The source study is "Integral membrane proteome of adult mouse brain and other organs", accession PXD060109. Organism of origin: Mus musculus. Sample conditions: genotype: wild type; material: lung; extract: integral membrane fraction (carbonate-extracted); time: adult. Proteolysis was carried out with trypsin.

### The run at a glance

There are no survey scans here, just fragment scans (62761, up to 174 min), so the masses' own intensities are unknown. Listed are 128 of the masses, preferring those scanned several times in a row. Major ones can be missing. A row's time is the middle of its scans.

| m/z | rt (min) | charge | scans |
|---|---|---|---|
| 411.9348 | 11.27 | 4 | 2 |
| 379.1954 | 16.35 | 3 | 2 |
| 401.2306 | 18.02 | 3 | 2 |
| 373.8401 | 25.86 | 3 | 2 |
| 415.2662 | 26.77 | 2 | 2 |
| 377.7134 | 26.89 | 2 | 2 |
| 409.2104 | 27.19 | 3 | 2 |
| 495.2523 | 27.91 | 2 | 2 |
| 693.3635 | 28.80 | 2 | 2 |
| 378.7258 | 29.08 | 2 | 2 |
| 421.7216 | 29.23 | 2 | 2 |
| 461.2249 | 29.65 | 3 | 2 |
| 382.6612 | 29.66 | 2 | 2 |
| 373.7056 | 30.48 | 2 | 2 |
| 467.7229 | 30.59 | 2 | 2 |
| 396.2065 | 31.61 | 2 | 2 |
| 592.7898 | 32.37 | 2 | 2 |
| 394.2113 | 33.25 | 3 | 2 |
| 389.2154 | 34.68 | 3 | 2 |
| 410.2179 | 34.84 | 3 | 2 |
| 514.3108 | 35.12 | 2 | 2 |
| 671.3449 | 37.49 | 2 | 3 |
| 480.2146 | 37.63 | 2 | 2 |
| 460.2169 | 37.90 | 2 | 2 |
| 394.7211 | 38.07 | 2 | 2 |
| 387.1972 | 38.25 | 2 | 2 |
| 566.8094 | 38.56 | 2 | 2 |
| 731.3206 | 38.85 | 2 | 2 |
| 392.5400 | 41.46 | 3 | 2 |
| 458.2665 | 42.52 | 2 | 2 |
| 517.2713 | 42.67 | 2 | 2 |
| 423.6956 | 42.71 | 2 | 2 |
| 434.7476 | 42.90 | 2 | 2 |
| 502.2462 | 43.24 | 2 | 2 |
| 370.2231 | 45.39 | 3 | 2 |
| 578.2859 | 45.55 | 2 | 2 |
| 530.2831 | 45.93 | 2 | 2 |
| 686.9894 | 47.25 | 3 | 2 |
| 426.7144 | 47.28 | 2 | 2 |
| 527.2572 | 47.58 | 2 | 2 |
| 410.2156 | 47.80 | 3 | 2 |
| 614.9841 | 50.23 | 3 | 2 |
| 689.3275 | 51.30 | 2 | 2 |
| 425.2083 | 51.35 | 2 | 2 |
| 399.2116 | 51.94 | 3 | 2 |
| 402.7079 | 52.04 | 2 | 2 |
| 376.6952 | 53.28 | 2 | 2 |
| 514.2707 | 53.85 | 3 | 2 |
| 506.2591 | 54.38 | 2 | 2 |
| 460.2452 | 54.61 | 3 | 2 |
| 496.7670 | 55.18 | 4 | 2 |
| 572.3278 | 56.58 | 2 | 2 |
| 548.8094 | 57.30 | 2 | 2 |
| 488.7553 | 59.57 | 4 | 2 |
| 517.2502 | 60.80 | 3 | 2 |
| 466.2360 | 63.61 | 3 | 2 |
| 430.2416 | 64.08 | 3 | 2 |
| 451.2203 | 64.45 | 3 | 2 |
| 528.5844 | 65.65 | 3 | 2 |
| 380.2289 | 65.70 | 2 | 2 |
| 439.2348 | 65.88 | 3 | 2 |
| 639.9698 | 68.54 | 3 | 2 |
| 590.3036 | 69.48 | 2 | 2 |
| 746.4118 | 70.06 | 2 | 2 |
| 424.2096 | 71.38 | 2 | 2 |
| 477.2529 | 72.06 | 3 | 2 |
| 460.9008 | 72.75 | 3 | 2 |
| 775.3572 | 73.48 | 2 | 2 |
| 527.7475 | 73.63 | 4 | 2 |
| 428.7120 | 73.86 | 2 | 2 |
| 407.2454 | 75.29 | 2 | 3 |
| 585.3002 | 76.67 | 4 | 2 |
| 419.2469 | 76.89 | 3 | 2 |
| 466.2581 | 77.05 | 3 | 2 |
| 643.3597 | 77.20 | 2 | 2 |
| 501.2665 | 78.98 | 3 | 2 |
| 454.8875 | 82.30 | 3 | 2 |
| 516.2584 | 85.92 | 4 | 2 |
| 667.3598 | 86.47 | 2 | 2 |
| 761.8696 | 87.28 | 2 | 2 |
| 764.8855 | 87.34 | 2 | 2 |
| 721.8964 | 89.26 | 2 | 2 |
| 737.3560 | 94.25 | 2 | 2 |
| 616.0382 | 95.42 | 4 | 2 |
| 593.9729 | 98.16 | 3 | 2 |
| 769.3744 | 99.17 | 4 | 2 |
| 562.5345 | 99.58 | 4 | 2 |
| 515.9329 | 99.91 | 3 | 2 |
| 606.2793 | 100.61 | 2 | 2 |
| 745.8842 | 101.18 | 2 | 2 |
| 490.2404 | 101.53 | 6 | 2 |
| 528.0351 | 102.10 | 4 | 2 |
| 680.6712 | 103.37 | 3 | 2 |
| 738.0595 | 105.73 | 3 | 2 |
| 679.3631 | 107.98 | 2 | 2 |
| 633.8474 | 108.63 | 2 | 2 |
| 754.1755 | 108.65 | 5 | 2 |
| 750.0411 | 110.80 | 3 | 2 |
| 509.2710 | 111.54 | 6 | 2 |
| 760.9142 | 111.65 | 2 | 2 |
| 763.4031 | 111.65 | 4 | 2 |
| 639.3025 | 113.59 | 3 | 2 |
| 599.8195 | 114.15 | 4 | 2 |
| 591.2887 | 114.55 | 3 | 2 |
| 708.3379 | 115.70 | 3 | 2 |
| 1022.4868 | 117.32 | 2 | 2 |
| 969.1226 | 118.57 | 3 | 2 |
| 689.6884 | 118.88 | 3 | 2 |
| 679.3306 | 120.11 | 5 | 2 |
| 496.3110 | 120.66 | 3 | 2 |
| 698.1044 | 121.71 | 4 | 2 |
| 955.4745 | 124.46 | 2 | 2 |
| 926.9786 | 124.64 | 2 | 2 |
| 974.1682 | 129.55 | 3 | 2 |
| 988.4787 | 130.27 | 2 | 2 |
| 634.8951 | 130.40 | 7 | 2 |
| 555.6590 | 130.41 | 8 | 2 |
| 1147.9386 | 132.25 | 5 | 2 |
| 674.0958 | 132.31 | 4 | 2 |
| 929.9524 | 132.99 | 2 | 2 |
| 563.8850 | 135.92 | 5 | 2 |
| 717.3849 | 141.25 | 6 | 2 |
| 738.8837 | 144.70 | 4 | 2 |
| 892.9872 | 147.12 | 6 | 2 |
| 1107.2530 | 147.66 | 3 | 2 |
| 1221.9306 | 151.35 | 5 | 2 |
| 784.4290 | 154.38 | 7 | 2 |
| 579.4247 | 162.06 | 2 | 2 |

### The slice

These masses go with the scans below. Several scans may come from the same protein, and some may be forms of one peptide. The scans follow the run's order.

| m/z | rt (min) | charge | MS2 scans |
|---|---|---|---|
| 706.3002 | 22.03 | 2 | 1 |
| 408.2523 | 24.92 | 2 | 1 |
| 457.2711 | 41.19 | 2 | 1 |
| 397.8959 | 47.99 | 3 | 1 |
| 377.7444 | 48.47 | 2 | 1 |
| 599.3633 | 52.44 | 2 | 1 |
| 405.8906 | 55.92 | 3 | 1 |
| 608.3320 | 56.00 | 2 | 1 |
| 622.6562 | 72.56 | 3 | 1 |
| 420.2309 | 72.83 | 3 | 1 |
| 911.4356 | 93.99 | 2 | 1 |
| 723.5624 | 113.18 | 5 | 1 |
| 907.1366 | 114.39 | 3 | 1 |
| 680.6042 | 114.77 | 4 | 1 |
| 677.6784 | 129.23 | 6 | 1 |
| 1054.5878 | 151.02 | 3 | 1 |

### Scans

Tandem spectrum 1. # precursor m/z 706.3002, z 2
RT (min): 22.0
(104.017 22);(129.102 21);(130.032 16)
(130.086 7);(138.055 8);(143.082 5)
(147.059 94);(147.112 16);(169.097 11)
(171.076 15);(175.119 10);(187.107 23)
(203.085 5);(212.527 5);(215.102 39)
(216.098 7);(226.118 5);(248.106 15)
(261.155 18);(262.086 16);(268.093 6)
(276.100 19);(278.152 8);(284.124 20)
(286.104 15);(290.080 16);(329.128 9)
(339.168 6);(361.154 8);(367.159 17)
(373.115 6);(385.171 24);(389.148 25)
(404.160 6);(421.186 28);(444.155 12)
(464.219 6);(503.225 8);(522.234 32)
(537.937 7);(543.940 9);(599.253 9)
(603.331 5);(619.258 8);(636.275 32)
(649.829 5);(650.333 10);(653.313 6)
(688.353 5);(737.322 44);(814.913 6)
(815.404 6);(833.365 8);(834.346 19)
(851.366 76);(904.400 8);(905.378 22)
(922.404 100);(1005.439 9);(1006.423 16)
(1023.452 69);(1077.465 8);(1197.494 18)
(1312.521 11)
Plausible peptides:
  VDC(pam)TANTNTC(cam)NK (probable)
Assigned peaks:
(104.017 22) [unknown];(129.102 21) [y1-H2O];(130.032 16) [unknown]
(130.086 7) [y1-NH3];(138.055 8) [unknown];(143.082 5) [unknown]
(147.059 94) [unknown];(147.112 16) [y1];(169.097 11) [unknown]
(171.076 15) [unknown];(175.119 10) [unknown];(187.107 23) [a2]
(203.085 5) [unknown];(212.527 5) [unknown];(215.102 39) [b2]
(216.098 7) [int(NT)];(226.118 5) [unknown];(248.106 15) [int(C(pam)T-CO)]
(261.155 18) [y2];(262.086 16) [int(TC(cam))];(268.093 6) [unknown]
(276.100 19) [int(C(pam)T)];(278.152 8) [unknown];(284.124 20) [unknown]
(286.104 15) [unknown];(290.080 16) [int(DC(pam))];(329.128 9) [unknown]
(339.168 6) [unknown];(361.154 8) [a3];(367.159 17) [unknown]
(373.115 6) [unknown];(385.171 24) [unknown];(389.148 25) [b3]
(404.160 6) [y3-NH3];(421.186 28) [y3];(444.155 12) [unknown]
(464.219 6) [unknown];(503.225 8) [y9-H2O++];(522.234 32) [y4]
(537.937 7) [unknown];(543.940 9) [unknown];(599.253 9) [y10++]
(603.331 5) [unknown];(619.258 8) [unknown];(636.275 32) [y5]
(649.829 5) [unknown];(650.333 10) [unknown];(653.313 6) [unknown]
(688.353 5) [unknown];(737.322 44) [y6];(814.913 6) [unknown]
(815.404 6) [unknown];(833.365 8) [unknown];(834.346 19) [y7-NH3]
(851.366 76) [y7];(904.400 8) [y8-H2O];(905.378 22) [y8-NH3]
(922.404 100) [y8];(1005.439 9) [y9-H2O];(1006.423 16) [y9-NH3]
(1023.452 69) [y9];(1077.465 8) [unknown];(1197.494 18) [y10]
(1312.521 11) [y11]

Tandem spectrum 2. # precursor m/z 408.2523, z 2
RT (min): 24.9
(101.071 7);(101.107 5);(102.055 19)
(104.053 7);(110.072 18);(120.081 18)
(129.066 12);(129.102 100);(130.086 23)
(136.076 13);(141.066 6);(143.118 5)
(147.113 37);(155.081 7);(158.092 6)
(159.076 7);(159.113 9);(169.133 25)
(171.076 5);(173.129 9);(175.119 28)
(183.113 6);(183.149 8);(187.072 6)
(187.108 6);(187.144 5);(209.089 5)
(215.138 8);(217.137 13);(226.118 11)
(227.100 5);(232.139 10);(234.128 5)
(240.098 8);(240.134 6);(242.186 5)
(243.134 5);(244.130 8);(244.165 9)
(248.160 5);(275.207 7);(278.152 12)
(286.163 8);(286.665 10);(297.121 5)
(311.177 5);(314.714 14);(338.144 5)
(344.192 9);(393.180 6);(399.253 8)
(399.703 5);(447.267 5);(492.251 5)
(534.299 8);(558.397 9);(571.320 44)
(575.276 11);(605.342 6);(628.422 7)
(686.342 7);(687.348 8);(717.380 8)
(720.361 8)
Plausible peptides:
  KPSDIKK (outside chance)
  KPSDLKK (outside chance)
  TGRRLGR (outside chance)
Assigned peaks, assuming the first:
(101.071 7) [unknown];(101.107 5) [a1];(102.055 19) [unknown]
(104.053 7) [unknown];(110.072 18) [unknown];(120.081 18) [unknown]
(129.066 12) [unknown];(129.102 100) [y1-H2O];(130.086 23) [y1-NH3]
(136.076 13) [unknown];(141.066 6) [unknown];(143.118 5) [unknown]
(147.113 37) [y1];(155.081 7) [unknown];(158.092 6) [unknown]
(159.076 7) [unknown];(159.113 9) [unknown];(169.133 25) [unknown]
(171.076 5) [unknown];(173.129 9) [unknown];(175.119 28) [unknown]
(183.113 6) [unknown];(183.149 8) [unknown];(187.072 6) [unknown]
(187.108 6) [unknown];(187.144 5) [unknown];(209.089 5) [unknown]
(215.138 8) [unknown];(217.137 13) [unknown];(226.118 11) [unknown]
(227.100 5) [unknown];(232.139 10) [unknown];(234.128 5) [unknown]
(240.098 8) [unknown];(240.134 6) [unknown];(242.186 5) [unknown]
(243.134 5) [unknown];(244.130 8) [unknown];(244.165 9) [unknown]
(248.160 5) [unknown];(275.207 7) [y2];(278.152 12) [unknown]
(286.163 8) [unknown];(286.665 10) [unknown];(297.121 5) [unknown]
(311.177 5) [unknown];(314.714 14) [unknown];(338.144 5) [unknown]
(344.192 9) [unknown];(393.180 6) [unknown];(399.253 8) [p-H2O++]
(399.703 5) [unknown];(447.267 5) [unknown];(492.251 5) [unknown]
(534.299 8) [unknown];(558.397 9) [unknown];(571.320 44) [unknown]
(575.276 11) [unknown];(605.342 6) [unknown];(628.422 7) [unknown]
(686.342 7) [unknown];(687.348 8) [unknown];(717.380 8) [unknown]
(720.361 8) [unknown]

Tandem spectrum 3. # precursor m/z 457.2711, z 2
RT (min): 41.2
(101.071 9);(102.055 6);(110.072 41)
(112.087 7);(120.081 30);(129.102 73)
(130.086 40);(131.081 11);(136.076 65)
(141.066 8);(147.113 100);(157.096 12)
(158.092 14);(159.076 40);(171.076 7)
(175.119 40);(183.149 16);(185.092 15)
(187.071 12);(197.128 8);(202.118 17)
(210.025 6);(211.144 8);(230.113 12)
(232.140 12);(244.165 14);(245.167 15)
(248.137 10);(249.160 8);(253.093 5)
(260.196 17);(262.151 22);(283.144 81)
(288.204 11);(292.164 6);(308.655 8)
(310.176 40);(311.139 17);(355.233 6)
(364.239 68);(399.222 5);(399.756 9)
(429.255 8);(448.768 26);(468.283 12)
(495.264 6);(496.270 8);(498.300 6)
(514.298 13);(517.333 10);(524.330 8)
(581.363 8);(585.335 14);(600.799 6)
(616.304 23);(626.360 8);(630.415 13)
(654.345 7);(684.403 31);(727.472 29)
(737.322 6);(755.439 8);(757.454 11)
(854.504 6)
Plausible peptides:
  DAPLKEIK (secure)
Assigned peaks:
(101.071 9) [unknown];(102.055 6) [imm. E];(110.072 41) [unknown]
(112.087 7) [unknown];(120.081 30) [unknown];(129.102 73) [y1-H2O]
(130.086 40) [y1-NH3];(131.081 11) [unknown];(136.076 65) [unknown]
(141.066 8) [unknown];(147.113 100) [y1];(157.096 12) [unknown]
(158.092 14) [unknown];(159.076 40) [a2];(171.076 7) [unknown]
(175.119 40) [unknown];(183.149 16) [unknown];(185.092 15) [unknown]
(187.071 12) [b2];(197.128 8) [unknown];(202.118 17) [unknown]
(210.025 6) [unknown];(211.144 8) [unknown];(230.113 12) [unknown]
(232.140 12) [unknown];(244.165 14) [unknown];(245.167 15) [unknown]
(248.137 10) [unknown];(249.160 8) [unknown];(253.093 5) [unknown]
(260.196 17) [y2];(262.151 22) [unknown];(283.144 81) [unknown]
(288.204 11) [unknown];(292.164 6) [unknown];(308.655 8) [unknown]
(310.176 40) [unknown];(311.139 17) [unknown];(355.233 6) [y6-H2O++]
(364.239 68) [y6++];(399.222 5) [unknown];(399.756 9) [y7++]
(429.255 8) [unknown];(448.768 26) [unknown];(468.283 12) [int(PLKE)]
(495.264 6) [unknown];(496.270 8) [unknown];(498.300 6) [unknown]
(514.298 13) [unknown];(517.333 10) [y4];(524.330 8) [unknown]
(581.363 8) [int(PLKEI)];(585.335 14) [unknown];(600.799 6) [unknown]
(616.304 23) [unknown];(626.360 8) [unknown];(630.415 13) [y5]
(654.345 7) [b6];(684.403 31) [unknown];(727.472 29) [y6]
(737.322 6) [unknown];(755.439 8) [unknown];(757.454 11) [unknown]
(854.504 6) [unknown]

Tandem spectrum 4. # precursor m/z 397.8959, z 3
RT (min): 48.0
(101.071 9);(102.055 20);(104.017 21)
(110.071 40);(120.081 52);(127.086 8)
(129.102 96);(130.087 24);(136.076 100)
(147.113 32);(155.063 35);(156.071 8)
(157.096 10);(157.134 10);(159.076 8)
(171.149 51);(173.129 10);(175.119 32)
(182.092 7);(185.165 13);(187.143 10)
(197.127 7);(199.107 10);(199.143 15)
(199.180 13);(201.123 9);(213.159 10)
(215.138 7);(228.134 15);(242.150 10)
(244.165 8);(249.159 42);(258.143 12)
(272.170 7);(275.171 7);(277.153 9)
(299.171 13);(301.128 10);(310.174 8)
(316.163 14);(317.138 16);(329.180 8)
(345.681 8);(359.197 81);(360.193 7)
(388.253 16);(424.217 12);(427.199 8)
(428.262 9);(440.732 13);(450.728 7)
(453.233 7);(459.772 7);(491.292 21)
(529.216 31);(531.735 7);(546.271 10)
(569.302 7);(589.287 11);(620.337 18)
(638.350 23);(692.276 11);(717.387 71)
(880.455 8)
Plausible peptides:
  VVLYPETSRK (secure)
Assigned peaks:
(101.071 9) [unknown];(102.055 20) [imm. E];(104.017 21) [unknown]
(110.071 40) [unknown];(120.081 52) [unknown];(127.086 8) [unknown]
(129.102 96) [y1-H2O];(130.087 24) [y1-NH3];(136.076 100) [imm. Y]
(147.113 32) [y1];(155.063 35) [unknown];(156.071 8) [unknown]
(157.096 10) [unknown];(157.134 10) [unknown];(159.076 8) [unknown]
(171.149 51) [a2];(173.129 10) [unknown];(175.119 32) [unknown]
(182.092 7) [unknown];(185.165 13) [unknown];(187.143 10) [unknown]
(197.127 7) [unknown];(199.107 10) [unknown];(199.143 15) [b2]
(199.180 13) [unknown];(201.123 9) [unknown];(213.159 10) [unknown]
(215.138 7) [unknown];(228.134 15) [unknown];(242.150 10) [unknown]
(244.165 8) [unknown];(249.159 42) [unknown];(258.143 12) [unknown]
(272.170 7) [unknown];(275.171 7) [unknown];(277.153 9) [unknown]
(299.171 13) [unknown];(301.128 10) [unknown];(310.174 8) [unknown]
(316.163 14) [unknown];(317.138 16) [unknown];(329.180 8) [unknown]
(345.681 8) [unknown];(359.197 81) [y6++];(360.193 7) [unknown]
(388.253 16) [unknown];(424.217 12) [unknown];(427.199 8) [unknown]
(428.262 9) [unknown];(440.732 13) [y7++];(450.728 7) [unknown]
(453.233 7) [unknown];(459.772 7) [unknown];(491.292 21) [y4]
(529.216 31) [unknown];(531.735 7) [unknown];(546.271 10) [unknown]
(569.302 7) [unknown];(589.287 11) [unknown];(620.337 18) [y5]
(638.350 23) [unknown];(692.276 11) [unknown];(717.387 71) [y6]
(880.455 8) [y7]

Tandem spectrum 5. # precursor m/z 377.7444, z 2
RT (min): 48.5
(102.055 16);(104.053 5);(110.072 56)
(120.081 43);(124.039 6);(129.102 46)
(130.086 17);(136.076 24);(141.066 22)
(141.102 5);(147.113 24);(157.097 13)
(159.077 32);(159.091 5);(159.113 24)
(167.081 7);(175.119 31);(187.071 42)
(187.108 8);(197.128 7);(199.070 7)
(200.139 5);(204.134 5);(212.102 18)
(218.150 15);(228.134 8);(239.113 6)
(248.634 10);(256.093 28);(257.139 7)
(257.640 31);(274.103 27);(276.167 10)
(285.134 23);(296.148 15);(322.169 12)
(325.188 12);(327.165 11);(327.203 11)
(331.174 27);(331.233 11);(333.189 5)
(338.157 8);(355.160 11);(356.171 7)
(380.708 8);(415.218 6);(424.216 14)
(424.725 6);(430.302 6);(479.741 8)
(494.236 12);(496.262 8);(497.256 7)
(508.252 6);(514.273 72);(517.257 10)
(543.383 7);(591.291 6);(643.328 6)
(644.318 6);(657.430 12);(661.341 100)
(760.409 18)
Plausible peptides:
  PNIVIAK (probable)
Assigned peaks:
(102.055 16) [unknown];(104.053 5) [unknown];(110.072 56) [unknown]
(120.081 43) [unknown];(124.039 6) [unknown];(129.102 46) [y1-H2O]
(130.086 17) [y1-NH3];(136.076 24) [unknown];(141.066 22) [unknown]
(141.102 5) [unknown];(147.113 24) [y1];(157.097 13) [unknown]
(159.077 32) [unknown];(159.091 5) [unknown];(159.113 24) [unknown]
(167.081 7) [unknown];(175.119 31) [unknown];(187.071 42) [unknown]
(187.108 8) [unknown];(197.128 7) [unknown];(199.070 7) [unknown]
(200.139 5) [y2-H2O];(204.134 5) [unknown];(212.102 18) [b2]
(218.150 15) [y2];(228.134 8) [unknown];(239.113 6) [unknown]
(248.634 10) [unknown];(256.093 28) [unknown];(257.139 7) [unknown]
(257.640 31) [unknown];(274.103 27) [unknown];(276.167 10) [unknown]
(285.134 23) [unknown];(296.148 15) [unknown];(322.169 12) [unknown]
(325.188 12) [b3];(327.165 11) [unknown];(327.203 11) [unknown]
(331.174 27) [unknown];(331.233 11) [y3];(333.189 5) [unknown]
(338.157 8) [unknown];(355.160 11) [unknown];(356.171 7) [unknown]
(380.708 8) [unknown];(415.218 6) [unknown];(424.216 14) [unknown]
(424.725 6) [unknown];(430.302 6) [y4];(479.741 8) [unknown]
(494.236 12) [unknown];(496.262 8) [unknown];(497.256 7) [unknown]
(508.252 6) [unknown];(514.273 72) [unknown];(517.257 10) [unknown]
(543.383 7) [y5];(591.291 6) [unknown];(643.328 6) [unknown]
(644.318 6) [unknown];(657.430 12) [y6];(661.341 100) [unknown]
(760.409 18) [unknown]

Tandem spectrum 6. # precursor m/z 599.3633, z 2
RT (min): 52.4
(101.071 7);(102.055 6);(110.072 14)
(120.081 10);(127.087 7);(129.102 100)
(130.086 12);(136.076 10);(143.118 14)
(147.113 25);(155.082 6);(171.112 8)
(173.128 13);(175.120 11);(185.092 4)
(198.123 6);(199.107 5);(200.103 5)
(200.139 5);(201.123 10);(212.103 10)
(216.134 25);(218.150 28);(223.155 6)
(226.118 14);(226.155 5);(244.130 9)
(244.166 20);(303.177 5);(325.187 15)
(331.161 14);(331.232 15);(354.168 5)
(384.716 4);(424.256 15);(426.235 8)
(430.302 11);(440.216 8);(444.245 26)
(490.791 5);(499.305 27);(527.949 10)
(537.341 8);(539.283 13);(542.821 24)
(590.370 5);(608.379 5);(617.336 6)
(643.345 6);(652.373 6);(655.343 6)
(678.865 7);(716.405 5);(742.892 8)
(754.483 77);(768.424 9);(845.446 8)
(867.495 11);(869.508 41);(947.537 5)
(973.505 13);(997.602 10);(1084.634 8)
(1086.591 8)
Compared with scan 5, the neutral mass is about 443.24 Da heavier. Recurring here: scan 5's y1, y2, y3 and y4. Shifted by that mass: scan 5's b2 to 655.343 (b6 here), b3 to 768.424 (b7 here).
Plausible peptides:
  LSKDPNIVIAK (secure)
Assigned peaks:
(101.071 7) [unknown];(102.055 6) [unknown];(110.072 14) [unknown]
(120.081 10) [unknown];(127.087 7) [unknown];(129.102 100) [y1-H2O]
(130.086 12) [y1-NH3];(136.076 10) [unknown];(143.118 14) [unknown]
(147.113 25) [y1];(155.082 6) [unknown];(171.112 8) [unknown]
(173.128 13) [a2];(175.120 11) [unknown];(185.092 4) [unknown]
(198.123 6) [int(SK-H2O)];(199.107 5) [unknown];(200.103 5) [unknown]
(200.139 5) [y2-H2O];(201.123 10) [b2];(212.103 10) [int(PN)]
(216.134 25) [int(SK)];(218.150 28) [y2];(223.155 6) [unknown]
(226.118 14) [unknown];(226.155 5) [unknown];(244.130 9) [int(KD)]
(244.166 20) [unknown];(303.177 5) [unknown];(325.187 15) [int(PNI)]
(331.161 14) [int(SKD)];(331.232 15) [y3];(354.168 5) [unknown]
(384.716 4) [b7++];(424.256 15) [int(PNIV)];(426.235 8) [b4-H2O]
(430.302 11) [y4];(440.216 8) [int(DPNI)];(444.245 26) [b4]
(490.791 5) [b9++];(499.305 27) [y9++];(527.949 10) [unknown]
(537.341 8) [int(PNIVI)];(539.283 13) [unknown];(542.821 24) [y10++]
(590.370 5) [unknown];(608.379 5) [int(PNIVIA)];(617.336 6) [unknown]
(643.345 6) [unknown];(652.373 6) [unknown];(655.343 6) [b6]
(678.865 7) [unknown];(716.405 5) [unknown];(742.892 8) [unknown]
(754.483 77) [y7];(768.424 9) [b7];(845.446 8) [unknown]
(867.495 11) [b8];(869.508 41) [y8];(947.537 5) [unknown]
(973.505 13) [unknown];(997.602 10) [y9];(1084.634 8) [y10]
(1086.591 8) [unknown]

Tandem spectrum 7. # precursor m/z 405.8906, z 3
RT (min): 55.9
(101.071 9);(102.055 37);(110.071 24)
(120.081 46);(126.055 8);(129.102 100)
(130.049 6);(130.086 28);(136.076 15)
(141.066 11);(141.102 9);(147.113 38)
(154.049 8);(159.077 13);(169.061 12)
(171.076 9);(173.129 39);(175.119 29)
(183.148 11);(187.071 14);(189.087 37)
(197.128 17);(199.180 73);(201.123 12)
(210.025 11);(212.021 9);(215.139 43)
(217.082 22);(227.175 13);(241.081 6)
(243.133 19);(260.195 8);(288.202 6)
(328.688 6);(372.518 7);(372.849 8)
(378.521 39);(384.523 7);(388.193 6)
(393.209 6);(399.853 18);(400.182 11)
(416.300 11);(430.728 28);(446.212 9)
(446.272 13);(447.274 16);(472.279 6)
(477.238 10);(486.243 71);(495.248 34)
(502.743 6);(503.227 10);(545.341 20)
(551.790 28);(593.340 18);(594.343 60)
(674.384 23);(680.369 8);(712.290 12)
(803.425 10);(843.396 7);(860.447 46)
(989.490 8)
Plausible peptides:
  LLEGEEERLK (secure)
Assigned peaks:
(101.071 9) [unknown];(102.055 37) [imm. E];(110.071 24) [unknown]
(120.081 46) [unknown];(126.055 8) [unknown];(129.102 100) [y1-H2O]
(130.049 6) [unknown];(130.086 28) [y1-NH3];(136.076 15) [unknown]
(141.066 11) [unknown];(141.102 9) [unknown];(147.113 38) [y1]
(154.049 8) [unknown];(159.077 13) [unknown];(169.061 12) [unknown]
(171.076 9) [unknown];(173.129 39) [unknown];(175.119 29) [unknown]
(183.148 11) [unknown];(187.071 14) [unknown];(189.087 37) [unknown]
(197.128 17) [unknown];(199.180 73) [a2];(201.123 12) [unknown]
(210.025 11) [unknown];(212.021 9) [unknown];(215.139 43) [unknown]
(217.082 22) [unknown];(227.175 13) [b2];(241.081 6) [unknown]
(243.133 19) [unknown];(260.195 8) [y2];(288.202 6) [unknown]
(328.688 6) [y5-H2O++];(372.518 7) [unknown];(372.849 8) [unknown]
(378.521 39) [unknown];(384.523 7) [unknown];(388.193 6) [unknown]
(393.209 6) [y6-H2O++];(399.853 18) [unknown];(400.182 11) [unknown]
(416.300 11) [y3];(430.728 28) [y7++];(446.212 9) [unknown]
(446.272 13) [unknown];(447.274 16) [unknown];(472.279 6) [unknown]
(477.238 10) [unknown];(486.243 71) [y8-H2O++];(495.248 34) [y8++]
(502.743 6) [unknown];(503.227 10) [unknown];(545.341 20) [y4]
(551.790 28) [y9++];(593.340 18) [unknown];(594.343 60) [unknown]
(674.384 23) [y5];(680.369 8) [unknown];(712.290 12) [unknown]
(803.425 10) [y6];(843.396 7) [unknown];(860.447 46) [y7]
(989.490 8) [y8]

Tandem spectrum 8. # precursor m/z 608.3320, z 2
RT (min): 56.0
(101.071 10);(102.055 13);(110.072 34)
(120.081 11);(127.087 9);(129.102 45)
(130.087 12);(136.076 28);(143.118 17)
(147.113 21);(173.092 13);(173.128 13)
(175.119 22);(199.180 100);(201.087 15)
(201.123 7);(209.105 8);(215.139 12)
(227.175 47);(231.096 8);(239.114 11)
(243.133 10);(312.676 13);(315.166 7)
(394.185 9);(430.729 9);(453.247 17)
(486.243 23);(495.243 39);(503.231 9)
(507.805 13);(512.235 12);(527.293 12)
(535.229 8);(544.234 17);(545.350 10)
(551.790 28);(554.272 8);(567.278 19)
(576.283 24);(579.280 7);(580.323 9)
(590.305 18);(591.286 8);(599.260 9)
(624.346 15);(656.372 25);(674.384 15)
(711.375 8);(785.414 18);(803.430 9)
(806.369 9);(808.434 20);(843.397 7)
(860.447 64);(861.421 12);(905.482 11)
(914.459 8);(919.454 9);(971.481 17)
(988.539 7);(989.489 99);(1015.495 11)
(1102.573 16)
The same neutral mass as scan 7, in a different charge state and at about the same time. Shared peaks include scan 7's y1, y5, y6, y7, y7++, y8, y8++ and y9++.
Plausible peptides:
  LLEGEEERLK (secure)
Assigned peaks:
(101.071 10) [unknown];(102.055 13) [imm. E];(110.072 34) [unknown]
(120.081 11) [unknown];(127.087 9) [unknown];(129.102 45) [y1-H2O]
(130.087 12) [y1-NH3];(136.076 28) [unknown];(143.118 17) [unknown]
(147.113 21) [y1];(173.092 13) [unknown];(173.128 13) [unknown]
(175.119 22) [unknown];(199.180 100) [a2];(201.087 15) [unknown]
(201.123 7) [unknown];(209.105 8) [unknown];(215.139 12) [int(LE-CO)]
(227.175 47) [b2];(231.096 8) [unknown];(239.114 11) [unknown]
(243.133 10) [int(LE)];(312.676 13) [unknown];(315.166 7) [unknown]
(394.185 9) [unknown];(430.729 9) [y7++];(453.247 17) [unknown]
(486.243 23) [y8-H2O++];(495.243 39) [y8++];(503.231 9) [unknown]
(507.805 13) [unknown];(512.235 12) [unknown];(527.293 12) [unknown]
(535.229 8) [unknown];(544.234 17) [int(EEER)];(545.350 10) [unknown]
(551.790 28) [y9++];(554.272 8) [unknown];(567.278 19) [unknown]
(576.283 24) [unknown];(579.280 7) [unknown];(580.323 9) [unknown]
(590.305 18) [unknown];(591.286 8) [unknown];(599.260 9) [unknown]
(624.346 15) [unknown];(656.372 25) [y5-H2O];(674.384 15) [y5]
(711.375 8) [unknown];(785.414 18) [y6-H2O];(803.430 9) [y6]
(806.369 9) [unknown];(808.434 20) [unknown];(843.397 7) [unknown]
(860.447 64) [y7];(861.421 12) [unknown];(905.482 11) [unknown]
(914.459 8) [unknown];(919.454 9) [unknown];(971.481 17) [y8-H2O]
(988.539 7) [unknown];(989.489 99) [y8];(1015.495 11) [unknown]
(1102.573 16) [y9]
Further peaks fit a co-eluting peptide: KYQEQELPPSPPSAPR (3+), giving y1 175.119, y5 527.293, y6 624.346, y7 711.375, b6 806.369, y8 808.434, y9 905.482, b7 919.454

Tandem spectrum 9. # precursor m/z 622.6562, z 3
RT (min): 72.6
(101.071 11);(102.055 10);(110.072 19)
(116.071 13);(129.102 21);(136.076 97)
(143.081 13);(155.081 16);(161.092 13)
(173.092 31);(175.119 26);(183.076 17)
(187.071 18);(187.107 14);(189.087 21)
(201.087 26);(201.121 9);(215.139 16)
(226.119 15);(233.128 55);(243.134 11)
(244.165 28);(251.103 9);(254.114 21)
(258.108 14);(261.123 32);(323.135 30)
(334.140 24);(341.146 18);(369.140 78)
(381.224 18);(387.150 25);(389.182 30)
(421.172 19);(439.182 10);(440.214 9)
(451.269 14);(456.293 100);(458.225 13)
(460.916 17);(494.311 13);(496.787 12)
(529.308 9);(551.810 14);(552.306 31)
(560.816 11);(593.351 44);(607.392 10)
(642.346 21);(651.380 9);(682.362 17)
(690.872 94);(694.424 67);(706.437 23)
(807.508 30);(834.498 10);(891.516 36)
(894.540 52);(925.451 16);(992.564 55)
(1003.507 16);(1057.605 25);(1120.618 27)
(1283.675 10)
Plausible peptides:
  EAADVPYQTGQLHPAIR (secure)
Assigned peaks:
(101.071 11) [imm. Q];(102.055 10) [a1];(110.072 19) [imm. H]
(116.071 13) [unknown];(129.102 21) [unknown];(136.076 97) [imm. Y]
(143.081 13) [int(AA)];(155.081 16) [unknown];(161.092 13) [unknown]
(173.092 31) [a2];(175.119 26) [y1];(183.076 17) [b2-H2O]
(187.071 18) [int(AD)];(187.107 14) [unknown];(189.087 21) [unknown]
(201.087 26) [b2];(201.121 9) [unknown];(215.139 16) [unknown]
(226.119 15) [unknown];(233.128 55) [int(PY-CO)];(243.134 11) [unknown]
(244.165 28) [unknown];(251.103 9) [unknown];(254.114 21) [b3-H2O]
(258.108 14) [int(AAD)];(261.123 32) [int(PY)];(323.135 30) [unknown]
(334.140 24) [unknown];(341.146 18) [unknown];(369.140 78) [b4-H2O]
(381.224 18) [unknown];(387.150 25) [b4];(389.182 30) [int(PYQ)]
(421.172 19) [unknown];(439.182 10) [unknown];(440.214 9) [unknown]
(451.269 14) [unknown];(456.293 100) [y4];(458.225 13) [unknown]
(460.916 17) [unknown];(494.311 13) [unknown];(496.787 12) [y9++]
(529.308 9) [unknown];(551.810 14) [y10-H2O++];(552.306 31) [y10-NH3++]
(560.816 11) [y10++];(593.351 44) [y5];(607.392 10) [unknown]
(642.346 21) [y11++];(651.380 9) [unknown];(682.362 17) [y12-NH3++]
(690.872 94) [y12++];(694.424 67) [unknown];(706.437 23) [y6]
(807.508 30) [unknown];(834.498 10) [y7];(891.516 36) [y8]
(894.540 52) [unknown];(925.451 16) [unknown];(992.564 55) [y9]
(1003.507 16) [unknown];(1057.605 25) [unknown];(1120.618 27) [y10]
(1283.675 10) [y11]
Further peaks fit a co-eluting peptide: STYSISIIHPK (2+), giving b2 189.087, y2 244.165, y3 381.224, b4 439.182, y4 494.311, y5 607.392, y6 694.424, y7 807.508, y8 894.540, y9 1057.605

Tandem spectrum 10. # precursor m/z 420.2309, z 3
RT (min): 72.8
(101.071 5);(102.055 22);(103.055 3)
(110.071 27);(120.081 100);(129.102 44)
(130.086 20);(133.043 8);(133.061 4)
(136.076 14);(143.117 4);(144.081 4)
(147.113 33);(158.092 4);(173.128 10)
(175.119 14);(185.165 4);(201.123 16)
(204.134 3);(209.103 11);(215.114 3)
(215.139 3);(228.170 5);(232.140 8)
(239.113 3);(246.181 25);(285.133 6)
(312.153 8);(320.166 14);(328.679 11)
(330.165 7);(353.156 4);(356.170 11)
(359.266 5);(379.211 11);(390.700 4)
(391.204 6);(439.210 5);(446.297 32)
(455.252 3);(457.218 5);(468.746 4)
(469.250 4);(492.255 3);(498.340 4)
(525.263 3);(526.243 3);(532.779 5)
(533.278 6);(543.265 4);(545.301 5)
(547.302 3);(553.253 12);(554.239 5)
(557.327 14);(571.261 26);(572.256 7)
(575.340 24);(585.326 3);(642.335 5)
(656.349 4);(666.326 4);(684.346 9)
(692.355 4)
Plausible peptides:
  FAHTNIESLVK (secure)
Assigned peaks:
(101.071 5) [unknown];(102.055 22) [imm. E];(103.055 3) [unknown]
(110.071 27) [imm. H];(120.081 100) [imm. F];(129.102 44) [y1-H2O]
(130.086 20) [y1-NH3];(133.043 8) [unknown];(133.061 4) [unknown]
(136.076 14) [unknown];(143.117 4) [unknown];(144.081 4) [unknown]
(147.113 33) [y1];(158.092 4) [unknown];(173.128 10) [int(SL-CO)]
(175.119 14) [unknown];(185.165 4) [unknown];(201.123 16) [int(SL)]
(204.134 3) [unknown];(209.103 11) [int(AH)];(215.114 3) [unknown]
(215.139 3) [y4-NH3++];(228.170 5) [y2-H2O];(232.140 8) [unknown]
(239.113 3) [int(HT)];(246.181 25) [y2];(285.133 6) [unknown]
(312.153 8) [int(IES-H2O)];(320.166 14) [unknown];(328.679 11) [unknown]
(330.165 7) [int(IES)];(353.156 4) [int(HTN)];(356.170 11) [b3]
(359.266 5) [y3];(379.211 11) [unknown];(390.700 4) [unknown]
(391.204 6) [unknown];(439.210 5) [b4-H2O];(446.297 32) [y4]
(455.252 3) [unknown];(457.218 5) [b4];(468.746 4) [unknown]
(469.250 4) [unknown];(492.255 3) [unknown];(498.340 4) [unknown]
(525.263 3) [unknown];(526.243 3) [unknown];(532.779 5) [unknown]
(533.278 6) [unknown];(543.265 4) [a5];(545.301 5) [unknown]
(547.302 3) [y10-H2O++];(553.253 12) [b5-H2O];(554.239 5) [b5-NH3]
(557.327 14) [y5-H2O];(571.261 26) [b5];(572.256 7) [unknown]
(575.340 24) [y5];(585.326 3) [unknown];(642.335 5) [unknown]
(656.349 4) [a6];(666.326 4) [unknown];(684.346 9) [b6]
(692.355 4) [unknown]

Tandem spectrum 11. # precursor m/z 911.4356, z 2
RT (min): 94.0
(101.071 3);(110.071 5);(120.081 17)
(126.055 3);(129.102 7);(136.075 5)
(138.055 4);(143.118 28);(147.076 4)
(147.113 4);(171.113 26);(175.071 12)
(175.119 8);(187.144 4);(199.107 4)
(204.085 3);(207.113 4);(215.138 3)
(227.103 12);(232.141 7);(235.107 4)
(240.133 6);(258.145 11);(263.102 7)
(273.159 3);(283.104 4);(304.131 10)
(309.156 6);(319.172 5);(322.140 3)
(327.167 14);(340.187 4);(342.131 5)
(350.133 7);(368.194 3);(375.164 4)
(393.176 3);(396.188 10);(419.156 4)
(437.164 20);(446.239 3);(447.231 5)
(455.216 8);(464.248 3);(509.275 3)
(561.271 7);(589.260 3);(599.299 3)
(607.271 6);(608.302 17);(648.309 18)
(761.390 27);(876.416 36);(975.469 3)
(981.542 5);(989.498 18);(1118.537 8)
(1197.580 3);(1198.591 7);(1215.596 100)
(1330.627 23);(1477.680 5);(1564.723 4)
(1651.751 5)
Plausible peptides:
  AVSSFDPEIDLSNQSGR (secure)
Assigned peaks:
(101.071 3) [imm. Q];(110.071 5) [unknown];(120.081 17) [imm. F]
(126.055 3) [unknown];(129.102 7) [unknown];(136.075 5) [unknown]
(138.055 4) [unknown];(143.118 28) [a2];(147.076 4) [int(SS-CO)]
(147.113 4) [unknown];(171.113 26) [b2];(175.071 12) [int(SS)]
(175.119 8) [y1];(187.144 4) [unknown];(199.107 4) [int(PE-CO)]
(204.085 3) [unknown];(207.113 4) [int(SF-CO)];(215.138 3) [unknown]
(227.103 12) [int(PE)];(232.141 7) [y2];(235.107 4) [int(SF)]
(240.133 6) [b3-H2O];(258.145 11) [b3];(263.102 7) [int(FD)]
(273.159 3) [unknown];(283.104 4) [unknown];(304.131 10) [int(SSF-H2O)]
(309.156 6) [unknown];(319.172 5) [y3];(322.140 3) [int(SSF)]
(327.167 14) [b4-H2O];(340.187 4) [int(PEI)];(342.131 5) [int(DPE)]
(350.133 7) [int(SFD)];(368.194 3) [unknown];(375.164 4) [unknown]
(393.176 3) [unknown];(396.188 10) [unknown];(419.156 4) [unknown]
(437.164 20) [int(SSFD)];(446.239 3) [unknown];(447.231 5) [y4]
(455.216 8) [int(DPEI)];(464.248 3) [unknown];(509.275 3) [unknown]
(561.271 7) [y5];(589.260 3) [b6-H2O];(599.299 3) [y11-H2O++]
(607.271 6) [b6];(608.302 17) [y11++];(648.309 18) [y6]
(761.390 27) [y7];(876.416 36) [y8];(975.469 3) [unknown]
(981.542 5) [unknown];(989.498 18) [y9];(1118.537 8) [y10]
(1197.580 3) [y11-H2O];(1198.591 7) [unknown];(1215.596 100) [y11]
(1330.627 23) [y12];(1477.680 5) [y13];(1564.723 4) [y14]
(1651.751 5) [y15]

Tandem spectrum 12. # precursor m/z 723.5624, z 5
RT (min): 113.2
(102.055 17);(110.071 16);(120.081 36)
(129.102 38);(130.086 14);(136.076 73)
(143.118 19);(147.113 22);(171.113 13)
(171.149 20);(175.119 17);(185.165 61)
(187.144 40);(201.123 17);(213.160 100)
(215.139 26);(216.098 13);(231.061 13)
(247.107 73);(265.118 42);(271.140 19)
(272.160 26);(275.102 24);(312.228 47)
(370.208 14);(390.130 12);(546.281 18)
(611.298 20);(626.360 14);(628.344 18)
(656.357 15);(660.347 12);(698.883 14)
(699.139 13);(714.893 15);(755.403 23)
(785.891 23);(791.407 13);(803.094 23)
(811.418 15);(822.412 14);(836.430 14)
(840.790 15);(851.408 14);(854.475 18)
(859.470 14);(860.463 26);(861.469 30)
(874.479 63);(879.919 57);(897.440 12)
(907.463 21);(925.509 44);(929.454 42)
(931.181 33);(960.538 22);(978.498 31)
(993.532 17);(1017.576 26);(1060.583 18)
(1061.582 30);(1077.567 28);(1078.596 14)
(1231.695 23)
Plausible peptides:
  EYDDNGEGITIFRPLHLANKFEDKTVAYTEK (probable)
Assigned peaks:
(102.055 17) [a1];(110.071 16) [imm. H];(120.081 36) [imm. F]
(129.102 38) [y1-H2O];(130.086 14) [y1-NH3];(136.076 73) [imm. Y]
(143.118 19) [unknown];(147.113 22) [y1];(171.113 13) [unknown]
(171.149 20) [unknown];(175.119 17) [unknown];(185.165 61) [unknown]
(187.144 40) [unknown];(201.123 17) [unknown];(213.160 100) [unknown]
(215.139 26) [unknown];(216.098 13) [unknown];(231.061 13) [unknown]
(247.107 73) [unknown];(265.118 42) [a2];(271.140 19) [unknown]
(272.160 26) [int(GIT)];(275.102 24) [b2-H2O];(312.228 47) [unknown]
(370.208 14) [unknown];(390.130 12) [b3-H2O];(546.281 18) [unknown]
(611.298 20) [y5];(626.360 14) [unknown];(628.344 18) [unknown]
(656.357 15) [unknown];(660.347 12) [unknown];(698.883 14) [unknown]
(699.139 13) [unknown];(714.893 15) [unknown];(755.403 23) [unknown]
(785.891 23) [unknown];(791.407 13) [unknown];(803.094 23) [y20+++]
(811.418 15) [y7];(822.412 14) [y14++];(836.430 14) [unknown]
(840.790 15) [y21+++];(851.408 14) [unknown];(854.475 18) [unknown]
(859.470 14) [unknown];(860.463 26) [unknown];(861.469 30) [unknown]
(874.479 63) [y22+++];(879.919 57) [unknown];(897.440 12) [unknown]
(907.463 21) [unknown];(925.509 44) [unknown];(929.454 42) [b16++]
(931.181 33) [y24+++];(960.538 22) [unknown];(978.498 31) [unknown]
(993.532 17) [unknown];(1017.576 26) [unknown];(1060.583 18) [unknown]
(1061.582 30) [unknown];(1077.567 28) [unknown];(1078.596 14) [unknown]
(1231.695 23) [unknown]

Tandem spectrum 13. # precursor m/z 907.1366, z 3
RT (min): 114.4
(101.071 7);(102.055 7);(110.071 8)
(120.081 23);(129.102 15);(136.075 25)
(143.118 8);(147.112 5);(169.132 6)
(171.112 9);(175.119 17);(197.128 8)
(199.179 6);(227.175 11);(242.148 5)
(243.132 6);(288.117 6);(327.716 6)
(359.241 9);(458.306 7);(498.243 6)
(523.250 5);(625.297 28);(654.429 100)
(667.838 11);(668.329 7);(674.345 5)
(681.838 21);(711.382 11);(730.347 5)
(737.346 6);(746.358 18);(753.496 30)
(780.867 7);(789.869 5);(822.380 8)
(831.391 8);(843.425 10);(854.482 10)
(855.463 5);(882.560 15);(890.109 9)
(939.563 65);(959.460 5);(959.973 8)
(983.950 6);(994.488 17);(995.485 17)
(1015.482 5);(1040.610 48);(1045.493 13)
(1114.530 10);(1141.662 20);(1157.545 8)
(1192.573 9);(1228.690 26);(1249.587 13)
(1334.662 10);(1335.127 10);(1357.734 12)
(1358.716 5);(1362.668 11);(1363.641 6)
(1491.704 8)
Plausible peptides:
  KTFSHELSDFGLESTTGEVPVVAIR (secure)
Assigned peaks:
(101.071 7) [unknown];(102.055 7) [imm. E];(110.071 8) [imm. H]
(120.081 23) [imm. F];(129.102 15) [unknown];(136.075 25) [unknown]
(143.118 8) [int(GL-CO)];(147.112 5) [unknown];(169.132 6) [int(VP-CO)]
(171.112 9) [int(GL)];(175.119 17) [y1];(197.128 8) [int(VP)]
(199.179 6) [unknown];(227.175 11) [unknown];(242.148 5) [unknown]
(243.132 6) [int(EL)];(288.117 6) [int(TGE)];(327.716 6) [y6++]
(359.241 9) [y3];(458.306 7) [y4];(498.243 6) [unknown]
(523.250 5) [b9++];(625.297 28) [b11++];(654.429 100) [y6]
(667.838 11) [unknown];(668.329 7) [unknown];(674.345 5) [unknown]
(681.838 21) [b12++];(711.382 11) [unknown];(730.347 5) [b6]
(737.346 6) [b13-H2O++];(746.358 18) [b13++];(753.496 30) [y7]
(780.867 7) [b14-H2O++];(789.869 5) [b14++];(822.380 8) [unknown]
(831.391 8) [b15-H2O++];(843.425 10) [b7];(854.482 10) [unknown]
(855.463 5) [unknown];(882.560 15) [unknown];(890.109 9) [unknown]
(939.563 65) [y9];(959.460 5) [unknown];(959.973 8) [unknown]
(983.950 6) [b18++];(994.488 17) [unknown];(995.485 17) [unknown]
(1015.482 5) [unknown];(1040.610 48) [y10];(1045.493 13) [b9]
(1114.530 10) [unknown];(1141.662 20) [y11];(1157.545 8) [unknown]
(1192.573 9) [b10];(1228.690 26) [y12];(1249.587 13) [b11]
(1334.662 10) [unknown];(1335.127 10) [unknown];(1357.734 12) [y13]
(1358.716 5) [unknown];(1362.668 11) [b12];(1363.641 6) [unknown]
(1491.704 8) [b13]

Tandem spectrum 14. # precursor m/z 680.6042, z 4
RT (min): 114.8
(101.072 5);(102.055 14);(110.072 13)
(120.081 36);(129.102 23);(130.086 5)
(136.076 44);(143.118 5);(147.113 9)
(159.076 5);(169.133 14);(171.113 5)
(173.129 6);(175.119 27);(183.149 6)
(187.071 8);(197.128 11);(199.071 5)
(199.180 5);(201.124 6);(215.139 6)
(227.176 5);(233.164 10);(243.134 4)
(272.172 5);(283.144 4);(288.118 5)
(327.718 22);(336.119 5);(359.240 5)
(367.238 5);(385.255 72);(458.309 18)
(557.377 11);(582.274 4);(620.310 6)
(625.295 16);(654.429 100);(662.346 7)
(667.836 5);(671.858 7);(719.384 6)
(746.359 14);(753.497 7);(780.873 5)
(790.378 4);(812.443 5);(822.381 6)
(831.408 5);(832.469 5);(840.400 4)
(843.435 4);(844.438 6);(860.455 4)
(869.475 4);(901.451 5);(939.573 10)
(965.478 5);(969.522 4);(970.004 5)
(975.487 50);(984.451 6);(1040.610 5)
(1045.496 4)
Same neutral mass as scan 13, in a different charge state and at about the same time. Shared peaks include scan 13's b13++, y1, y3, y4, y6, y6++, y7 and y10.
Plausible peptides:
  KTFSHELSDFGLESTTGEVPVVAIR (secure)
Assigned peaks:
(101.072 5) [unknown];(102.055 14) [imm. E];(110.072 13) [imm. H]
(120.081 36) [imm. F];(129.102 23) [unknown];(130.086 5) [unknown]
(136.076 44) [unknown];(143.118 5) [int(GL-CO)];(147.113 9) [unknown]
(159.076 5) [int(TG)];(169.133 14) [int(VP-CO)];(171.113 5) [int(GL)]
(173.129 6) [int(LS-CO)];(175.119 27) [y1];(183.149 6) [unknown]
(187.071 8) [int(GE)];(197.128 11) [int(VP)];(199.071 5) [unknown]
(199.180 5) [unknown];(201.124 6) [int(LS)];(215.139 6) [int(EL-CO)]
(227.176 5) [unknown];(233.164 10) [unknown];(243.134 4) [int(EL)]
(272.172 5) [unknown];(283.144 4) [unknown];(288.118 5) [int(TGE)]
(327.718 22) [y6++];(336.119 5) [unknown];(359.240 5) [y3]
(367.238 5) [unknown];(385.255 72) [unknown];(458.309 18) [y4]
(557.377 11) [y5];(582.274 4) [unknown];(620.310 6) [unknown]
(625.295 16) [b11++];(654.429 100) [y6];(662.346 7) [unknown]
(667.836 5) [unknown];(671.858 7) [unknown];(719.384 6) [unknown]
(746.359 14) [b13++];(753.497 7) [y7];(780.873 5) [b14-H2O++]
(790.378 4) [unknown];(812.443 5) [unknown];(822.381 6) [unknown]
(831.408 5) [unknown];(832.469 5) [unknown];(840.400 4) [b15++]
(843.435 4) [b7];(844.438 6) [unknown];(860.455 4) [unknown]
(869.475 4) [unknown];(901.451 5) [unknown];(939.573 10) [unknown]
(965.478 5) [unknown];(969.522 4) [unknown];(970.004 5) [unknown]
(975.487 50) [unknown];(984.451 6) [unknown];(1040.610 5) [y10]
(1045.496 4) [b9]

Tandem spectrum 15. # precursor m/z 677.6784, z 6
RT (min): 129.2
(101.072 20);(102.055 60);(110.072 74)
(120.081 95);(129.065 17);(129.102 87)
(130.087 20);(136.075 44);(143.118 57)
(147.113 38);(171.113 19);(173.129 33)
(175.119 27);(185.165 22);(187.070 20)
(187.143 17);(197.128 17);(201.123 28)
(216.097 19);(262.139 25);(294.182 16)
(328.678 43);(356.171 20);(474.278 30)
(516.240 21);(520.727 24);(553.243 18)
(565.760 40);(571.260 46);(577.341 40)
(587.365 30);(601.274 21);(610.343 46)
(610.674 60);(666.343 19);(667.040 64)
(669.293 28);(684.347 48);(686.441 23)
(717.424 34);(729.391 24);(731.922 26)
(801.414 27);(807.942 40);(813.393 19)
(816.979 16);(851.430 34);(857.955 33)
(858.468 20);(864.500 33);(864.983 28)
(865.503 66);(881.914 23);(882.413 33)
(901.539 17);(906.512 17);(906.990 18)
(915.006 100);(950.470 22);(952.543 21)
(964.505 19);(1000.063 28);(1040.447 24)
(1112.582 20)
Compared with scan 10, the neutral mass is about 2802.36 Da heavier. Shared peaks include that scan's b3, b5, b6 and y1.
Plausible peptides:
  FAHTNIESLVKEYDDNGEGITIFRPLHLANKFEDK (probable)
Assigned peaks:
(101.072 20) [unknown];(102.055 60) [imm. E];(110.072 74) [imm. H]
(120.081 95) [imm. F];(129.065 17) [unknown];(129.102 87) [y1-H2O]
(130.087 20) [y1-NH3];(136.075 44) [imm. Y];(143.118 57) [int(GI-CO)]
(147.113 38) [y1];(171.113 19) [int(GI)];(173.129 33) [int(SL-CO)]
(175.119 27) [unknown];(185.165 22) [unknown];(187.070 20) [int(GE)]
(187.143 17) [unknown];(197.128 17) [unknown];(201.123 28) [int(SL)]
(216.097 19) [int(TN)];(262.139 25) [y2];(294.182 16) [unknown]
(328.678 43) [unknown];(356.171 20) [b3];(474.278 30) [unknown]
(516.240 21) [unknown];(520.727 24) [unknown];(553.243 18) [b5-H2O]
(565.760 40) [unknown];(571.260 46) [b5];(577.341 40) [unknown]
(587.365 30) [unknown];(601.274 21) [unknown];(610.343 46) [y15+++]
(610.674 60) [y15+++ iso1];(666.343 19) [y5];(667.040 64) [y17+++]
(669.293 28) [unknown];(684.347 48) [b6];(686.441 23) [unknown]
(717.424 34) [unknown];(729.391 24) [unknown];(731.922 26) [unknown]
(801.414 27) [unknown];(807.942 40) [y13++];(813.393 19) [b7]
(816.979 16) [unknown];(851.430 34) [y7];(857.955 33) [unknown]
(858.468 20) [unknown];(864.500 33) [y14++];(864.983 28) [unknown]
(865.503 66) [unknown];(881.914 23) [b15++];(882.413 33) [b8-H2O]
(901.539 17) [unknown];(906.512 17) [y15-NH3++];(906.990 18) [unknown]
(915.006 100) [y15++];(950.470 22) [unknown];(952.543 21) [unknown]
(964.505 19) [y8];(1000.063 28) [y17++];(1040.447 24) [unknown]
(1112.582 20) [b10]

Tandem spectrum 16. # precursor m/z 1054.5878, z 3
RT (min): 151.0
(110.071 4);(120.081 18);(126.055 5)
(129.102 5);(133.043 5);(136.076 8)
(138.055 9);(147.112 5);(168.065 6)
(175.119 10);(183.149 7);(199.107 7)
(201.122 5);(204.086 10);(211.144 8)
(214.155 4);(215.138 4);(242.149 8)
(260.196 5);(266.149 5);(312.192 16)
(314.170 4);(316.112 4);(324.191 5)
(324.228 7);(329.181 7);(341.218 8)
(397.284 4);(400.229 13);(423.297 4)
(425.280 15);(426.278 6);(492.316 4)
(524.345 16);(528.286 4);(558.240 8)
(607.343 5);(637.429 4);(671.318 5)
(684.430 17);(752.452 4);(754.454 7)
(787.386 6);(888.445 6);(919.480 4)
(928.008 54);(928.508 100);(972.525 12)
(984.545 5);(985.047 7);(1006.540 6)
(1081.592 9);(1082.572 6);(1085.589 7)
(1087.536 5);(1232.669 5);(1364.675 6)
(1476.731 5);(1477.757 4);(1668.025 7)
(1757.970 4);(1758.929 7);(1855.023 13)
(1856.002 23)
Plausible peptides:
  TPLLVLDEAELLPPALLDELHDLLQPQR (secure)
Assigned peaks:
(110.071 4) [imm. H];(120.081 18) [unknown];(126.055 5) [unknown]
(129.102 5) [unknown];(133.043 5) [unknown];(136.076 8) [unknown]
(138.055 9) [unknown];(147.112 5) [unknown];(168.065 6) [unknown]
(175.119 10) [y1];(183.149 7) [unknown];(199.107 7) [b2]
(201.122 5) [unknown];(204.086 10) [unknown];(211.144 8) [unknown]
(214.155 4) [unknown];(215.138 4) [unknown];(242.149 8) [unknown]
(260.196 5) [unknown];(266.149 5) [int(PPA)];(312.192 16) [b3]
(314.170 4) [int(AEL)];(316.112 4) [int(DEA)];(324.191 5) [unknown]
(324.228 7) [int(PLL)];(329.181 7) [unknown];(341.218 8) [unknown]
(397.284 4) [a4];(400.229 13) [y3];(423.297 4) [int(PLLV)]
(425.280 15) [b4];(426.278 6) [unknown];(492.316 4) [int(PPALL)]
(524.345 16) [b5];(528.286 4) [y4];(558.240 8) [unknown]
(607.343 5) [int(PPALLD)];(637.429 4) [b6];(671.318 5) [unknown]
(684.430 17) [unknown];(752.452 4) [b7];(754.454 7) [y6]
(787.386 6) [unknown];(888.445 6) [unknown];(919.480 4) [y16-NH3++]
(928.008 54) [y16++];(928.508 100) [y16++ iso1];(972.525 12) [unknown]
(984.545 5) [y17++];(985.047 7) [y17++ iso1];(1006.540 6) [y8]
(1081.592 9) [b10];(1082.572 6) [unknown];(1085.589 7) [unknown]
(1087.536 5) [unknown];(1232.669 5) [unknown];(1364.675 6) [unknown]
(1476.731 5) [unknown];(1477.757 4) [unknown];(1668.025 7) [unknown]
(1757.970 4) [y15];(1758.929 7) [unknown];(1855.023 13) [y16]
(1856.002 23) [unknown]
Further peaks fit a co-eluting peptide: QLVLSTGYLSDNIFTHFVSSFIAGGC(cam)ATFLC(cam)QPLDVLK (4+), giving y1 147.112, b2 242.149, y2 260.196, b3 341.218, y6 684.430, y8 972.525, y10 1232.669

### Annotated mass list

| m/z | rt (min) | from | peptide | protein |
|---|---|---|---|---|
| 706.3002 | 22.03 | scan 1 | VDC(pam)TANTNTC(cam)NK | Pdia3 |
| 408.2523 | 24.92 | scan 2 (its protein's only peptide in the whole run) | KPSDIKK (only a guess) | Cables1 (or a close relative), if the peptide is right (rests on one peptide) |
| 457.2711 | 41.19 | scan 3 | DAPLKEIK | Ptprm |
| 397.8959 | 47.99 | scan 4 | VVLYPETSRK | Tor4a |
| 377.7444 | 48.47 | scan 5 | PNIVIAK | Pdia3 |
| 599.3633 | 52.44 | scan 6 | LSKDPNIVIAK | Pdia3 |
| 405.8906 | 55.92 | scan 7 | LLEGEEERLK | Lmnb1 (or a close relative) |
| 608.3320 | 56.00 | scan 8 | LLEGEEERLK | Lmnb1 (or a close relative) |
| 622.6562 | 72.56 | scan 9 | EAADVPYQTGQLHPAIR | Ptprm |
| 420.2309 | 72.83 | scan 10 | FAHTNIESLVK | Pdia3 |
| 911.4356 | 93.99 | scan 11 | AVSSFDPEIDLSNQSGR | Ptprm |
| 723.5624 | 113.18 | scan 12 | EYDDNGEGITIFRPLHLANKFEDKTVAYTEK | Pdia3 |
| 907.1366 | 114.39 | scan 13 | KTFSHELSDFGLESTTGEVPVVAIR | Pdia3 |
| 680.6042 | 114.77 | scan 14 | KTFSHELSDFGLESTTGEVPVVAIR | Pdia3 |
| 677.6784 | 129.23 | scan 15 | FAHTNIESLVKEYDDNGEGITIFRPLHLANKFEDK | Pdia3 |
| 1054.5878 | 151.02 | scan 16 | TPLLVLDEAELLPPALLDELHDLLQPQR | Tor4a |

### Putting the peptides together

- Scans 1, 5, 6, 10, 12, 13, 14 and 15: 7 peptides of Protein disulfide-isomerase A3 (Pdia3, P27773). These scans cover residues 83-94, 184-225, 305-329 and 423-433 of its 505 residues.
- Scans 3, 9 and 11: 3 peptides of Receptor-type tyrosine-protein phosphatase mu (Ptprm, P28828). These scans cover residues 227-234, 522-538 and 865-881 of its 1452 residues.
- Scans 4 and 16: 2 peptides of Torsin-4A (Tor4a, Q8BH02). These scans cover residues 94-103 and 255-282 of its 426 residues.